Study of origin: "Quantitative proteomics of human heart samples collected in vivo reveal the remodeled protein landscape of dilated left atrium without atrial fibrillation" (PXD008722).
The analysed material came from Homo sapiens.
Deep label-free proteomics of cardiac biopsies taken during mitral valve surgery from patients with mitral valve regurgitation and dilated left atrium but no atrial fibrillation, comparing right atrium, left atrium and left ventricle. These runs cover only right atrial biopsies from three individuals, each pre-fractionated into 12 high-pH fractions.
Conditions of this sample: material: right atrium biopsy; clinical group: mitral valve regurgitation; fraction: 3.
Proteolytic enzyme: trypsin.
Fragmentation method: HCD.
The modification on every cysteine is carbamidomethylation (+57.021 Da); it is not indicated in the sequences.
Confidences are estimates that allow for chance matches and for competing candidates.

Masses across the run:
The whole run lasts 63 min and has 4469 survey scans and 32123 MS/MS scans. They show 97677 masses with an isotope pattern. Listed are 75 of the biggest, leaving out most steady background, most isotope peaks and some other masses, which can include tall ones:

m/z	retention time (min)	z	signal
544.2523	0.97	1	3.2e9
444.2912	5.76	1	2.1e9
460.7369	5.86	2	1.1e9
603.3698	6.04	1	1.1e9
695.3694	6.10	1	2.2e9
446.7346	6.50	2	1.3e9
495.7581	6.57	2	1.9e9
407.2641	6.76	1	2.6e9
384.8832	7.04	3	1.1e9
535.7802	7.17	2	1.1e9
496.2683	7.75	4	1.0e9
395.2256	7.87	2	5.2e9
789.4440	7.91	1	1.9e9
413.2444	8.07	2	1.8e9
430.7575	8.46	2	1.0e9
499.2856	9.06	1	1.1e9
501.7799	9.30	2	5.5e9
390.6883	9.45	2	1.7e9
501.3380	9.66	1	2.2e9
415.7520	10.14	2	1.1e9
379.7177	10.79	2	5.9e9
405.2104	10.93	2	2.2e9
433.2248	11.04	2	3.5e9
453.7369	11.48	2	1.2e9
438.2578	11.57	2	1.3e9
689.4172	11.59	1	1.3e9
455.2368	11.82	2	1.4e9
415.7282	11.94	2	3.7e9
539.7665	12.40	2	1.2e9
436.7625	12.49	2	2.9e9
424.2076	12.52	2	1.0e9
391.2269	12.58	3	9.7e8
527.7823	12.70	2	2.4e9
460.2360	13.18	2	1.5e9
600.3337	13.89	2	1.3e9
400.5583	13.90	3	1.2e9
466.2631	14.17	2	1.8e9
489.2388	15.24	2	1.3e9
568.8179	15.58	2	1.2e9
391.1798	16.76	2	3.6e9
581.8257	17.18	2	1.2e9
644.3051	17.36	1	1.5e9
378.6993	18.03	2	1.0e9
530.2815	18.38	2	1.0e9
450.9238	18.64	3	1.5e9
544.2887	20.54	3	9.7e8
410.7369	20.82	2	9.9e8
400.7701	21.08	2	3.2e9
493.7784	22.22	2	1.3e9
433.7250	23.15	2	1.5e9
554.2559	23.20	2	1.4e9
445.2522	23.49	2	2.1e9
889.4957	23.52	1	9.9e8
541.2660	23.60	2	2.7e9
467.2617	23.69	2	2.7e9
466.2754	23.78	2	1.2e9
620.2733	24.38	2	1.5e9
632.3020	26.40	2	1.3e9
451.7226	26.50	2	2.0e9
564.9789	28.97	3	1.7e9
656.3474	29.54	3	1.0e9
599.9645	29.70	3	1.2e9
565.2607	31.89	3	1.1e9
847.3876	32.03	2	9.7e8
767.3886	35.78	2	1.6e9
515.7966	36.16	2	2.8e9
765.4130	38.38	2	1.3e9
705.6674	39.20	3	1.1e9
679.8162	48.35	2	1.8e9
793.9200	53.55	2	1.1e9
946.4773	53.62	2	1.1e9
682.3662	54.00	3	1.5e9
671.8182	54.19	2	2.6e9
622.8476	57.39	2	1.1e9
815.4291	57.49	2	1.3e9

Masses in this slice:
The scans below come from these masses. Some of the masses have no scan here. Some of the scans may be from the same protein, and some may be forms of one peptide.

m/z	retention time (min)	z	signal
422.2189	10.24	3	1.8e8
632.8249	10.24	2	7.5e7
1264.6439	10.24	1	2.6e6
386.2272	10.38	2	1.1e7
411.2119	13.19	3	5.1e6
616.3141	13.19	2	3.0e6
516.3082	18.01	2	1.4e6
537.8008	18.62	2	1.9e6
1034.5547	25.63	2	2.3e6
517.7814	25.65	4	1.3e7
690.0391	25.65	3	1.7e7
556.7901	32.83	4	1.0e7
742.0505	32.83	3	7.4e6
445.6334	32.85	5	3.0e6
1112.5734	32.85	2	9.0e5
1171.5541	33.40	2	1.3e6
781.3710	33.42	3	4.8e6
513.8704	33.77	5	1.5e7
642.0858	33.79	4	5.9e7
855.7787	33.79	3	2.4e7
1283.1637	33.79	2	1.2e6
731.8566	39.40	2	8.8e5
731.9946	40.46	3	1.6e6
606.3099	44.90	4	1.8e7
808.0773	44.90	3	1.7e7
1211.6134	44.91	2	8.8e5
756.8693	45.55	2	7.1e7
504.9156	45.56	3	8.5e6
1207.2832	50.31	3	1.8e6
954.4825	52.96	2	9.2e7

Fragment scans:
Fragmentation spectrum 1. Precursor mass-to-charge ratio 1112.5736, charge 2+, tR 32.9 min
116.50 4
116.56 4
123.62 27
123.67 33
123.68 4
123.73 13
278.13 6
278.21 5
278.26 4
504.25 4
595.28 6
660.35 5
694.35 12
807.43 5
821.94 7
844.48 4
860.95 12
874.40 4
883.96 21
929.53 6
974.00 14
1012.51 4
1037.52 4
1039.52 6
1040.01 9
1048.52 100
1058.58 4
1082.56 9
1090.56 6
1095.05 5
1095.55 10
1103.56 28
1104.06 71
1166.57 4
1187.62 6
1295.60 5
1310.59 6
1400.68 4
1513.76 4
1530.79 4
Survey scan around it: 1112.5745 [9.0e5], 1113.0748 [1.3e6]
Assigned peaks:
504.25 y4
660.35 y5 +R
929.53 y7 +LR
1058.58 y8 +E
1187.62 y9 +E
1530.79 y12 +ITE
883.96 y14++ +HV
1012.51 y17++ +GAE
595.28 b6
694.35 b7 +V
807.43 b8 +I
1037.52 b10 +TE
1166.57 b11 +E
1295.60 b12 +E
860.95 b15++ +LRR
974.00 b17++ +PE
1039.52 b18++ +M
1400.68 y11-NH3
1513.76 y12-NH3
1103.56 precursor-H2O++
1104.06 precursor-NH3++
1040.01 b18++ 13C
Interpretation: SLGAEHVITEEELRRPEMK
How sure: 99%
Protein: Enoyl-[acyl-carrier-protein] reductase, mitochondrial (MECR, Q9BV79)

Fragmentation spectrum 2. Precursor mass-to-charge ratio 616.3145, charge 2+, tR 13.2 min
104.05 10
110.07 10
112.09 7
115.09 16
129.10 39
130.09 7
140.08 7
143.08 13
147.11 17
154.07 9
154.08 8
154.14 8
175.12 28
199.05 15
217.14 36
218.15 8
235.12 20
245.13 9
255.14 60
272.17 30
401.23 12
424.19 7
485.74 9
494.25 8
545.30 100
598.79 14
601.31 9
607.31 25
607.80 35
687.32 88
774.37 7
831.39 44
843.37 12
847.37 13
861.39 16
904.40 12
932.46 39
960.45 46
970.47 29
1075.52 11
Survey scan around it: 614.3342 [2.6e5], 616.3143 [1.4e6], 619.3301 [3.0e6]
Assigned peaks:
175.12 y1 +R
272.17 y2 +P
545.30 y5 +SSV
831.39 y8 +GND
494.25 y9++ +R
245.13 b2 +ML
401.23 b3 +R
687.32 b6 +GND
861.39 b8 +SS
960.45 b9 +V
255.14 y2-NH3
970.47 y9-NH3
485.74 y9-NH3++
843.37 b8-H2O
217.14 a2
932.46 a9
607.31 precursor-H2O++
607.80 precursor-NH3++
104.05 Imm-M
112.09 Imm-R-NH3
Interpretation: MLRGNDSSVPR
How sure: 99%
Protein: Sec1 family domain-containing protein 1 (SCFD1, Q8WVM8)

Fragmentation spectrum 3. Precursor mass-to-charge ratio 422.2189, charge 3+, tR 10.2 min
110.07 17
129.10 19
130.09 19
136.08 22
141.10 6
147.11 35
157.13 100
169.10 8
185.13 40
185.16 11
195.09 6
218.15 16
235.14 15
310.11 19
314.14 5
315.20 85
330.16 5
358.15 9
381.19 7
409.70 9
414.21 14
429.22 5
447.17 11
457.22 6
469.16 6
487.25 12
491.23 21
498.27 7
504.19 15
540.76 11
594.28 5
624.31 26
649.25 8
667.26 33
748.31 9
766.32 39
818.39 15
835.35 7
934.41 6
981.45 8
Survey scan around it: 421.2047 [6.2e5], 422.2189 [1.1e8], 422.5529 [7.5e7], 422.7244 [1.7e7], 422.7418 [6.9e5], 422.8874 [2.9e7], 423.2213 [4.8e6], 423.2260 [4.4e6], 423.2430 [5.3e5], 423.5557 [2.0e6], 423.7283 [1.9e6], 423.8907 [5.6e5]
Assigned peaks:
147.11 y1 +K
218.15 y2 +A
315.20 y3 +P
487.25 y5 +GD
624.31 y6 +H
381.19 y7++ +H
818.39 y8 +G
409.70 y8++
981.45 y9 +Y
491.23 y9++
540.76 y10++ +V
185.13 b2 +AL
129.10 y1-H2O
130.09 y1-NH3
157.13 a2
141.10 internal PA-CO
169.10 internal PA
195.09 internal GH
310.11 internal HGD
358.15 internal YGH
447.17 internal HHGD
457.22 internal VYGH
110.07 Imm-H
136.08 Imm-Y
Interpretation: ALVYGHHGDPAK
How sure: 99%
Protein: Enoyl-[acyl-carrier-protein] reductase, mitochondrial (MECR, Q9BV79)

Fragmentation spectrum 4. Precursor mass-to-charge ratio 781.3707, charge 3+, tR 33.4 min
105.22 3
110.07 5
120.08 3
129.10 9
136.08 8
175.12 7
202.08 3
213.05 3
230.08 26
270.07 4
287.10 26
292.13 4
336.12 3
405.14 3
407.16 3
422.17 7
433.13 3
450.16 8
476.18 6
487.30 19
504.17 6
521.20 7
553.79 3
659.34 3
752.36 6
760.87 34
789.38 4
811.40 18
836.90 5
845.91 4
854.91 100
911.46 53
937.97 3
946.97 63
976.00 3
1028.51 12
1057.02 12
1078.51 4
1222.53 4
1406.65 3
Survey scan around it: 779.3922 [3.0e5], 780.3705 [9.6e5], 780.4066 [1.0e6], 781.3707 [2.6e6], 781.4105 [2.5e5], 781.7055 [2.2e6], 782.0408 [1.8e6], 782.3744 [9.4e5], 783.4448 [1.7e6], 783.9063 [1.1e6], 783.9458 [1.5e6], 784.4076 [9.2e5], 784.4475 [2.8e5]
Assigned peaks:
175.12 y1 +R
487.30 y5
659.34 y7 +GD
553.79 y10++ +QYR
760.87 y14++
811.40 y15++ +T
854.91 y16++ +S
911.46 y17++ +I
946.97 y18++ +A
1028.51 y19++ +Y
1057.02 y20++ +G
230.08 b2 +NN[Deamidated]
287.10 b3 +G
450.16 b4 +Y
521.20 b5 +A
1406.65 y13-NH3
752.36 y14-NH3++
845.91 y16-H2O++
937.97 y18-H2O++
213.05 b2-NH3
270.07 b3-NH3
433.13 b4-NH3
504.17 b5-NH3
202.08 a2
422.17 a4
292.13 internal QY
336.12 internal N[Deamidated]GY
407.16 internal N[Deamidated]GYA
136.08 Imm-Y
Interpretation: NN[Deamidated]GYAISTPTSEQYRGDGIAAR
How sure: 90%
Competing matches: N[Deamidated]NGYAISTPTSEQYRGDGIAAR 5%
Localization is not certain.
Protein: 2-oxoisovalerate dehydrogenase subunit alpha, mitochondrial (BCKDHA, P12694)

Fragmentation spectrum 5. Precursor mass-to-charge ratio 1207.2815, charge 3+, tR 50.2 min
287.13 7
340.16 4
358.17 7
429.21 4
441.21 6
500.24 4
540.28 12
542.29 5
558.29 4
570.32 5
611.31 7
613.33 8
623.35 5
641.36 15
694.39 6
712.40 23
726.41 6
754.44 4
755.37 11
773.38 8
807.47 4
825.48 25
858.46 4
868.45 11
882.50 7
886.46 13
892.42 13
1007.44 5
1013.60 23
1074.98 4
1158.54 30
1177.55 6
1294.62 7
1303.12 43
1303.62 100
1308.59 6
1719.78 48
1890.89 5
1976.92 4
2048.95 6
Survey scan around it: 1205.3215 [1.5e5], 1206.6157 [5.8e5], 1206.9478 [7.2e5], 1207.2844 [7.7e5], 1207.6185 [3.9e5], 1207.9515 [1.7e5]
Assigned peaks: nothing assigned
Interpretation: unidentified

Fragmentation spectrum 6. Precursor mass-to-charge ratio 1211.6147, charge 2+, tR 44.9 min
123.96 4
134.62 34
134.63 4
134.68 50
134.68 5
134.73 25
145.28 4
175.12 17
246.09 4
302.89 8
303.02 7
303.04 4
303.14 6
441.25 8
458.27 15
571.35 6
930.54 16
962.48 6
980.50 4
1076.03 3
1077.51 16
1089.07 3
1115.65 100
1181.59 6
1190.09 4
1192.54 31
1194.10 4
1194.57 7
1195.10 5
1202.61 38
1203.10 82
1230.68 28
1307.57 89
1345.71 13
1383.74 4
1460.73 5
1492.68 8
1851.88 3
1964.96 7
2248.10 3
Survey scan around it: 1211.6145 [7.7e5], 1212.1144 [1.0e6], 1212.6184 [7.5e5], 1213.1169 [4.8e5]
Assigned peaks:
175.12 y1 +R
458.27 y4 +PSV
571.35 y5 +L
930.54 y8 +PYV
1115.65 y10 +GK
1230.68 y11 +N[Deamidated]
1345.71 y12 +D
1460.73 y13 +D
1089.07 y20++
246.09 b2 +MN
962.48 b9
1077.51 b10 +D
1192.54 b11 +D
1307.57 b12 +N[Deamidated]
1492.68 b14 +GK
1851.88 b17 +PYV
1964.96 b18 +L
2248.10 b21 +PSV
441.25 y4-NH3
1202.61 precursor-H2O++
1203.10 precursor-NH3++
Interpretation: MNLGVGAYRDDN[Deamidated]GKPYVLPSVR
How sure: 90%
Protein: Aspartate aminotransferase, mitochondrial (GOT2, P00505)

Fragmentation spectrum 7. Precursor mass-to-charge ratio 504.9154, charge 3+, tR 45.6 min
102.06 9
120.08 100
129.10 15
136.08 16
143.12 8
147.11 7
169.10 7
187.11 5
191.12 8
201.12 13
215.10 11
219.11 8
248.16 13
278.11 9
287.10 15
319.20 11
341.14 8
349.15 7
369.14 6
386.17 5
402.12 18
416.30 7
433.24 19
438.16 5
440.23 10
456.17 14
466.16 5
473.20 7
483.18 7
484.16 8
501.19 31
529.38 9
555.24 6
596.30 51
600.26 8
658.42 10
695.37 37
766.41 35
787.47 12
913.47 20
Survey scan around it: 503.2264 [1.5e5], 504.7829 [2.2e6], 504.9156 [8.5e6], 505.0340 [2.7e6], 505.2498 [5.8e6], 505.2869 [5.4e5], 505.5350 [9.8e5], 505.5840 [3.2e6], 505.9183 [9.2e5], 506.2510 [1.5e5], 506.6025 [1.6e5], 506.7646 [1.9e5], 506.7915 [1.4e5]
Assigned peaks:
147.11 y1 +K
248.16 y2 +T
319.20 y3 +A
433.24 y4 +N
596.30 y5 +Y
695.37 y6 +V
766.41 y7 +A
913.47 y8 +F
215.10 b2 +VD
386.17 b4 +GN
501.19 b5 +D
600.26 b6 +V
129.10 y1-H2O
369.14 b4-NH3
483.18 b5-H2O
484.16 b5-NH3
187.11 a2
473.20 a5
191.12 internal FA-CO
219.11 internal FA
278.11 internal YN
287.10 internal DGN
349.15 internal YNA
402.12 internal DGND
120.08 Imm-F
136.08 Imm-Y
Interpretation: VDGNDVFAVYNATK
How sure: 99%
Protein: 2-oxoisovalerate dehydrogenase subunit alpha, mitochondrial (BCKDHA, P12694)

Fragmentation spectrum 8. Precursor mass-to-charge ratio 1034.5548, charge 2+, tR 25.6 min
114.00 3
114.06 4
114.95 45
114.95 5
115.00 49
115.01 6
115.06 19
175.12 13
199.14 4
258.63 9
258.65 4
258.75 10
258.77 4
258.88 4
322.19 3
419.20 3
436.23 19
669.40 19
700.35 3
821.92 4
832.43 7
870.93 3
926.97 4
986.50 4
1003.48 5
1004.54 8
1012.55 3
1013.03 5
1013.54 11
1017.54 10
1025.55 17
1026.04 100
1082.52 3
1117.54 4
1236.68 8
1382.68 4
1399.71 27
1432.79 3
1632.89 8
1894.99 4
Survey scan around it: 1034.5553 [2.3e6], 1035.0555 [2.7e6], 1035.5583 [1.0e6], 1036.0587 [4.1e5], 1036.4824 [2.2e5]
Assigned peaks:
175.12 y1 +R
322.19 y2 +F
436.23 y3 +N
832.43 y7
1117.54 y10 +NGN
1399.71 y13 +PGK
700.35 y13++
821.92 y15++ +SR
199.14 b2 +VV
669.40 b6
1236.68 b12
1432.79 b14 +PV
1632.89 b16 +AE
419.20 y3-NH3
1382.68 y13-NH3
926.97 y17-NH3++
1025.55 precursor-H2O++
1026.04 precursor-NH3++
Interpretation: VVLNSRPGKNGNPVAENFR
How sure: 99%
Protein: Prostaglandin reductase 2 (PTGR2, Q8N8N7)

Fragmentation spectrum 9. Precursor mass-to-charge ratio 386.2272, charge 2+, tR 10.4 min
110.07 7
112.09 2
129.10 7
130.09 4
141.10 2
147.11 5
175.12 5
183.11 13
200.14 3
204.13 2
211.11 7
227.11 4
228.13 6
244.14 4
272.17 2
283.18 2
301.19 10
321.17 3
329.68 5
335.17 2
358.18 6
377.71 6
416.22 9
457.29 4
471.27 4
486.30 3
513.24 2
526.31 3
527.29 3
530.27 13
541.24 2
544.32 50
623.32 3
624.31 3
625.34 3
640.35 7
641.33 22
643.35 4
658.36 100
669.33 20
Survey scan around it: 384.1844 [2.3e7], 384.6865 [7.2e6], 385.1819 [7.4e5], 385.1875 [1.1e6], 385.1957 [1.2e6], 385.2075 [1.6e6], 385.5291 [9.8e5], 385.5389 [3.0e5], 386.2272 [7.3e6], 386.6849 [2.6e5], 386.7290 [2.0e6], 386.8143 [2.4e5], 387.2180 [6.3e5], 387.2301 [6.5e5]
Assigned peaks:
147.11 y1 +K
204.13 y2 +G
301.19 y3 +P
457.29 y4 +R
544.32 y5 +S
658.36 y6 +N
329.68 y6++
228.13 b2 +LN
471.27 b4 +SR
625.34 b6 +PG
129.10 y1-H2O
130.09 y1-NH3
283.18 y3-H2O
526.31 y5-H2O
527.29 y5-NH3
640.35 y6-H2O
641.33 y6-NH3
321.17 y6-NH3++
211.11 b2-NH3
200.14 a2
377.71 precursor-NH3++
244.14 internal SR
358.18 internal NSR
112.09 Imm-R-NH3
Interpretation: LNSRPGK
How sure: 99%
Protein: Prostaglandin reductase 2 (PTGR2, Q8N8N7)

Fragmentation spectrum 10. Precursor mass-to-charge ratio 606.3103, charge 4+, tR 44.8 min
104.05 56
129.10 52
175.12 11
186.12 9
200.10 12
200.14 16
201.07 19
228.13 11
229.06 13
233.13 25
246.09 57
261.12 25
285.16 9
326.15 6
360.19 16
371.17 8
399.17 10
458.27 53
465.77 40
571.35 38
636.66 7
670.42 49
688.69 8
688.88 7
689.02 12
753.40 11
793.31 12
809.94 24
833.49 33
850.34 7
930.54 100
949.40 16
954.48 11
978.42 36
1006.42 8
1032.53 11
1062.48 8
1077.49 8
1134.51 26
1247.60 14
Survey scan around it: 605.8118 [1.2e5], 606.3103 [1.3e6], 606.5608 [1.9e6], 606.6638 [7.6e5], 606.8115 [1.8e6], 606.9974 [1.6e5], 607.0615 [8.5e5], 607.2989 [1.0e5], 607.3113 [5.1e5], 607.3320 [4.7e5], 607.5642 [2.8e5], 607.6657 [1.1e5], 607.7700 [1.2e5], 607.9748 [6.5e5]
Assigned peaks:
175.12 y1 +R
458.27 y4 +PSV
571.35 y5 +L
670.42 y6 +V
833.49 y7 +Y
930.54 y8 +P
465.77 y8++
954.48 y17++
636.66 y17+++
1032.53 y19++ +GV
688.69 y19+++
246.09 b2 +MN
229.06 b2-NH3
399.17 b4-NH3
186.12 internal GK
200.14 internal NL-CO
228.13 internal NL
233.13 internal PY-CO
261.12 internal PY
285.16 internal NLG
360.19 internal PYV
104.05 Imm-M
689.02 y19+++ 13C
Interpretation: MNLGVGAYRDDN[Deamidated]GKPYVLPSVR
How sure: 40%
Competing matches: something else 60%
Protein: Aspartate aminotransferase, mitochondrial (GOT2, P00505), if the peptide is right

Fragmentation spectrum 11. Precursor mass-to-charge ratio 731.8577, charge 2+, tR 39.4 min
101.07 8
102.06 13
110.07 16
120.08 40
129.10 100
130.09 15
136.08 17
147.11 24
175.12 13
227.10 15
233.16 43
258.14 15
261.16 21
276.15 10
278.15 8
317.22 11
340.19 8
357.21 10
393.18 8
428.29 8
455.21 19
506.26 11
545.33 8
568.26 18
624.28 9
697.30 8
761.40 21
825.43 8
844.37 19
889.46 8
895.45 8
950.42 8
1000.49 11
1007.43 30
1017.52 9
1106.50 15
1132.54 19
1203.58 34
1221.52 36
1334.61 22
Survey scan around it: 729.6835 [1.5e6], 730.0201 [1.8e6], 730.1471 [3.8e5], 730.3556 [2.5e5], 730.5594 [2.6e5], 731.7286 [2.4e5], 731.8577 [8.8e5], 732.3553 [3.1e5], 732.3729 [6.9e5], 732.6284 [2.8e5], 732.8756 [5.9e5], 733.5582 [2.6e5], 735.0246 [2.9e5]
Assigned peaks:
147.11 y1 +K
276.15 y2 +E
568.26 y4 +YE
697.30 y5 +E
844.37 y6 +F
1007.43 y7 +Y
1106.50 y8 +V
1221.52 y9 +D
1334.61 y10 +L
357.21 b3 +KLD
895.45 b7
129.10 y1-H2O
130.09 y1-NH3
258.14 y2-H2O
340.19 b3-NH3
102.06 Imm-E
120.08 Imm-F
136.08 Imm-Y
Interpretation: KLDVYFEYEEK
How sure: 99%
Protein: Sec1 family domain-containing protein 1 (SCFD1, Q8WVM8)
Likely co-fragmented peptide: FLADQQSEIDGLK/2 at m/z 732.38, with b2 261.16, y3 317.22, y5 545.33, y7 761.40, y8 889.46, y9 1017.52, y10 1132.54, y11 1203.58

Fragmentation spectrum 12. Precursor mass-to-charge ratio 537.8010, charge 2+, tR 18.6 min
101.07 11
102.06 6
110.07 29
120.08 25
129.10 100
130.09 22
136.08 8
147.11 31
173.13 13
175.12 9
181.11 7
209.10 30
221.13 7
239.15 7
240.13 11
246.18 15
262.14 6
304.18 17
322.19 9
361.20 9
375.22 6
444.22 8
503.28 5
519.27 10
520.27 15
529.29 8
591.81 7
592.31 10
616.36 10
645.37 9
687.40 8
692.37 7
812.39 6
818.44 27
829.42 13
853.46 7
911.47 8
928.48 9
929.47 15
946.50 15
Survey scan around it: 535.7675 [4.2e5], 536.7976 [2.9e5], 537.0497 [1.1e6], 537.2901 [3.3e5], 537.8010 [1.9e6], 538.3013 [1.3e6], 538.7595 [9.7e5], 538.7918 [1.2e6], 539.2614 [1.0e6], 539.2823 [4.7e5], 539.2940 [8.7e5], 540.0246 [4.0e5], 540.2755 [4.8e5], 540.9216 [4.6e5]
Assigned peaks:
147.11 y1 +K
246.18 y2 +V
375.22 y3 +E
503.28 y4 +Q
616.36 y5 +L
818.44 y6 +W[Oxidation]
946.50 y7 +Q
829.42 b6
928.48 b7 +V
129.10 y1-H2O
130.09 y1-NH3
929.47 y7-NH3
239.15 b2-H2O
240.13 b2-NH3
812.39 b6-NH3
911.47 b7-NH3
529.29 precursor-NH3++
444.22 internal QW[Oxidation]L
101.07 Imm-Q
102.06 Imm-E
Interpretation: KQW[Oxidation]LQEVK
How sure: 90%
Protein: Aspartate aminotransferase, mitochondrial (GOT2, P00505)

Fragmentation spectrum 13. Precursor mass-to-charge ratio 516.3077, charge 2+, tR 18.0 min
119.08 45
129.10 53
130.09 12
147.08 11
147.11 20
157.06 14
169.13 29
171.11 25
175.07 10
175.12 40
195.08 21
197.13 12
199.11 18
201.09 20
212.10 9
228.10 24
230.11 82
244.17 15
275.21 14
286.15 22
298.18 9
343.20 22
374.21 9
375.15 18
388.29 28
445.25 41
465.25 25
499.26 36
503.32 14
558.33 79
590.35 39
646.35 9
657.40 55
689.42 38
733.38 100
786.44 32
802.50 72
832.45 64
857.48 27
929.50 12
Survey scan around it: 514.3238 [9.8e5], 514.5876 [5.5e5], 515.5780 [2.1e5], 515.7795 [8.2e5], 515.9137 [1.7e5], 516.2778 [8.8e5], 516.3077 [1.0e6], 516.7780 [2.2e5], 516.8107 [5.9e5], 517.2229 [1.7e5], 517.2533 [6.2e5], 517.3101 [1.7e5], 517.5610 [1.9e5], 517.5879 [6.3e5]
Assigned peaks:
147.11 y1 +K
275.21 y2 +K
388.29 y3 +L
503.32 y4 +N[Deamidated]
590.35 y5 +S
689.42 y6 +V
802.50 y7 +L
230.11 b2 +TQ
343.20 b3 +L
129.10 y1-H2O
130.09 y1-NH3
212.10 b2-H2O
Interpretation: TQLVSN[Deamidated]LKK
How sure: 99%
Protein: Aspartate aminotransferase, mitochondrial (GOT2, P00505)

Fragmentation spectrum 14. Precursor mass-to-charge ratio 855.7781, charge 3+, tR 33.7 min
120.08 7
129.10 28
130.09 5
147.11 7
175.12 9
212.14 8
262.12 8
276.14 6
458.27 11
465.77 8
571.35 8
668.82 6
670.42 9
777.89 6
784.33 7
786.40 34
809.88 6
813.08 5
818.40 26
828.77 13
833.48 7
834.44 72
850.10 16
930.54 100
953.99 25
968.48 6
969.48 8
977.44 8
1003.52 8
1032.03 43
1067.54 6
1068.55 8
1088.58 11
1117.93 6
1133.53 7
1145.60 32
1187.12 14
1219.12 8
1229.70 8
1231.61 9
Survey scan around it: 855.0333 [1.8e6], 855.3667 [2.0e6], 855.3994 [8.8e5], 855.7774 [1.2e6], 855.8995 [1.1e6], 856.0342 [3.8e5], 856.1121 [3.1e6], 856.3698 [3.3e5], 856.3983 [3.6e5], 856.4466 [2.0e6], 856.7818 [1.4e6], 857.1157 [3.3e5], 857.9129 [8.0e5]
Relative to scan 6, this peptide measures about 143.10 Da heavier. Shared peaks include scan 6's y1, y4, y5 and y8.
Assigned peaks:
175.12 y1 +R
458.27 y4 +PSV
571.35 y5 +L
670.42 y6 +V
833.48 y7 +Y
930.54 y8 +P
465.77 y8++
1229.70 y11 +NGK
953.99 y17++
1003.52 y18++ +V
1032.03 y19++ +G
1088.58 y20++ +L
1145.60 y21++ +N
1219.12 y22++ +M[Oxidation]
813.08 y22+++
276.14 b2 +KM[Oxidation]
668.82 b12++
818.40 b15++ +NGK
1187.12 y22-CH4SO++
212.14 b2-CH4SO
809.88 b15-NH3++
834.44 precursor-CH4SO+++
850.10 precursor-NH3+++
Interpretation: KM[Oxidation]NLGVGAYRDDNGKPYVLPSVR
How sure: 99%
Protein: Aspartate aminotransferase, mitochondrial (GOT2, P00505)

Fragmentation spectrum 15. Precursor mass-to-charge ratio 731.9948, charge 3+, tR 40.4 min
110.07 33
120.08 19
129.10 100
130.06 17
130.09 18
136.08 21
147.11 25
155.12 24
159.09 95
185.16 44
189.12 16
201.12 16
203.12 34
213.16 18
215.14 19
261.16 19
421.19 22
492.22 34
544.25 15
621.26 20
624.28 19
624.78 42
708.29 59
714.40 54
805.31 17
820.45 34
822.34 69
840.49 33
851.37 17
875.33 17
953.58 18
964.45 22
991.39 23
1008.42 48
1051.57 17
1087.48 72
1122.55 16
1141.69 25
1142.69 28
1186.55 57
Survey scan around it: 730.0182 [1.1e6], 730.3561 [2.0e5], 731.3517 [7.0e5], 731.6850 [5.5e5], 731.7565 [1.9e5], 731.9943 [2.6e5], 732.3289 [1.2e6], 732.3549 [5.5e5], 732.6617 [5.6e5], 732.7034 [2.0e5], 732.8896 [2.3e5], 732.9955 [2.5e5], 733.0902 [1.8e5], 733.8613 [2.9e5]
Assigned peaks:
147.11 y1 +K
261.16 y2 +N
421.19 y3 +C
492.22 y4 +A
621.26 y5 +E
708.29 y6 +S
822.34 y7 +N
1008.42 y8 +W
213.16 b2 +VL
1087.48 b9
544.25 b9++
1186.55 b10 +V
129.10 y1-H2O
130.09 y1-NH3
805.31 y7-NH3
1122.55 b10-CH4SO
185.16 a2
110.07 Imm-H
120.08 Imm-F
159.09 Imm-W
Interpretation: VLM[Oxidation]AQHFDEVWNSEACNK
How sure: 99%
Protein: ATP-dependent DNA helicase Q1 (RECQL, P46063)

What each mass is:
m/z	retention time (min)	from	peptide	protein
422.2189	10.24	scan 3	ALVYGHHGDPAK	MECR
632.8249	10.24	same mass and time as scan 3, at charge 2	ALVYGHHGDPAK	MECR
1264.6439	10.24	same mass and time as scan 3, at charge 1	ALVYGHHGDPAK	MECR
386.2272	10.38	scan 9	LNSRPGK	PTGR2
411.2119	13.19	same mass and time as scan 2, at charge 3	MLRGNDSSVPR	SCFD1
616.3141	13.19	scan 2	MLRGNDSSVPR	SCFD1
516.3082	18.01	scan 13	TQLVSN[Deamidated]LKK	GOT2
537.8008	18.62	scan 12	KQW[Oxidation]LQEVK	GOT2
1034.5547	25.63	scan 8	VVLNSRPGKNGNPVAENFR	PTGR2
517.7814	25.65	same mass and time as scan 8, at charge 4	VVLNSRPGKNGNPVAENFR	PTGR2
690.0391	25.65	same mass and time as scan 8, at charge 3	VVLNSRPGKNGNPVAENFR	PTGR2
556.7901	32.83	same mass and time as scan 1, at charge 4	SLGAEHVITEEELRRPEMK	MECR
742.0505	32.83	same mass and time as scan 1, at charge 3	SLGAEHVITEEELRRPEMK	MECR
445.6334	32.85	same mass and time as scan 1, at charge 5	SLGAEHVITEEELRRPEMK	MECR
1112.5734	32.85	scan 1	SLGAEHVITEEELRRPEMK	MECR
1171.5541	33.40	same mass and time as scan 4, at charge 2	NN[Deamidated]GYAISTPTSEQYRGDGIAAR (site uncertain)	BCKDHA
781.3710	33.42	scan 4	NN[Deamidated]GYAISTPTSEQYRGDGIAAR (site uncertain)	BCKDHA
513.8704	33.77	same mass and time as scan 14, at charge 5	KM[Oxidation]NLGVGAYRDDNGKPYVLPSVR	GOT2
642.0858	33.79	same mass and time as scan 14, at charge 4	KM[Oxidation]NLGVGAYRDDNGKPYVLPSVR	GOT2
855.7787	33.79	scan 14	KM[Oxidation]NLGVGAYRDDNGKPYVLPSVR	GOT2
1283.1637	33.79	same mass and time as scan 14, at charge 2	KM[Oxidation]NLGVGAYRDDNGKPYVLPSVR	GOT2
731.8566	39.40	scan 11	KLDVYFEYEEK	SCFD1
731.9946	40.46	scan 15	VLM[Oxidation]AQHFDEVWNSEACNK	RECQL
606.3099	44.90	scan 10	MNLGVGAYRDDN[Deamidated]GKPYVLPSVR (only a guess)	GOT2, if the peptide is right
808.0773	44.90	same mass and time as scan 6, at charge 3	MNLGVGAYRDDN[Deamidated]GKPYVLPSVR	GOT2
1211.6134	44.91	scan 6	MNLGVGAYRDDN[Deamidated]GKPYVLPSVR	GOT2
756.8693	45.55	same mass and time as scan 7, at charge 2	VDGNDVFAVYNATK	BCKDHA
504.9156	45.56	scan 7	VDGNDVFAVYNATK	BCKDHA
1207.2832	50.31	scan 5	unknown	-
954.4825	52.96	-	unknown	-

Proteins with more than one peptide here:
- Scans 1 and 3: 2 peptides of Enoyl-[acyl-carrier-protein] reductase, mitochondrial (MECR, Q9BV79). These scans cover residues 45-56 and 230-248 of its 373 residues.
- Scans 2 and 11: 2 peptides of Sec1 family domain-containing protein 1 (SCFD1, Q8WVM8). These scans cover residues 417-427 and 573-583 of its 642 residues.
- Scans 4 and 7: 2 peptides of 2-oxoisovalerate dehydrogenase subunit alpha, mitochondrial (BCKDHA, P12694). These scans cover residues 266-287 and 298-311 of its 445 residues.
- Scans 6, 12, 13 and 14: 4 peptides of Aspartate aminotransferase, mitochondrial (GOT2, P00505). These scans cover residues 59-81, 338-345 and 356-364 of its 430 residues. Scan 10 may belong here too.
- Scans 8 and 9: 2 peptides of Prostaglandin reductase 2 (PTGR2, Q8N8N7). These scans cover residues 6-24 of its 351 residues.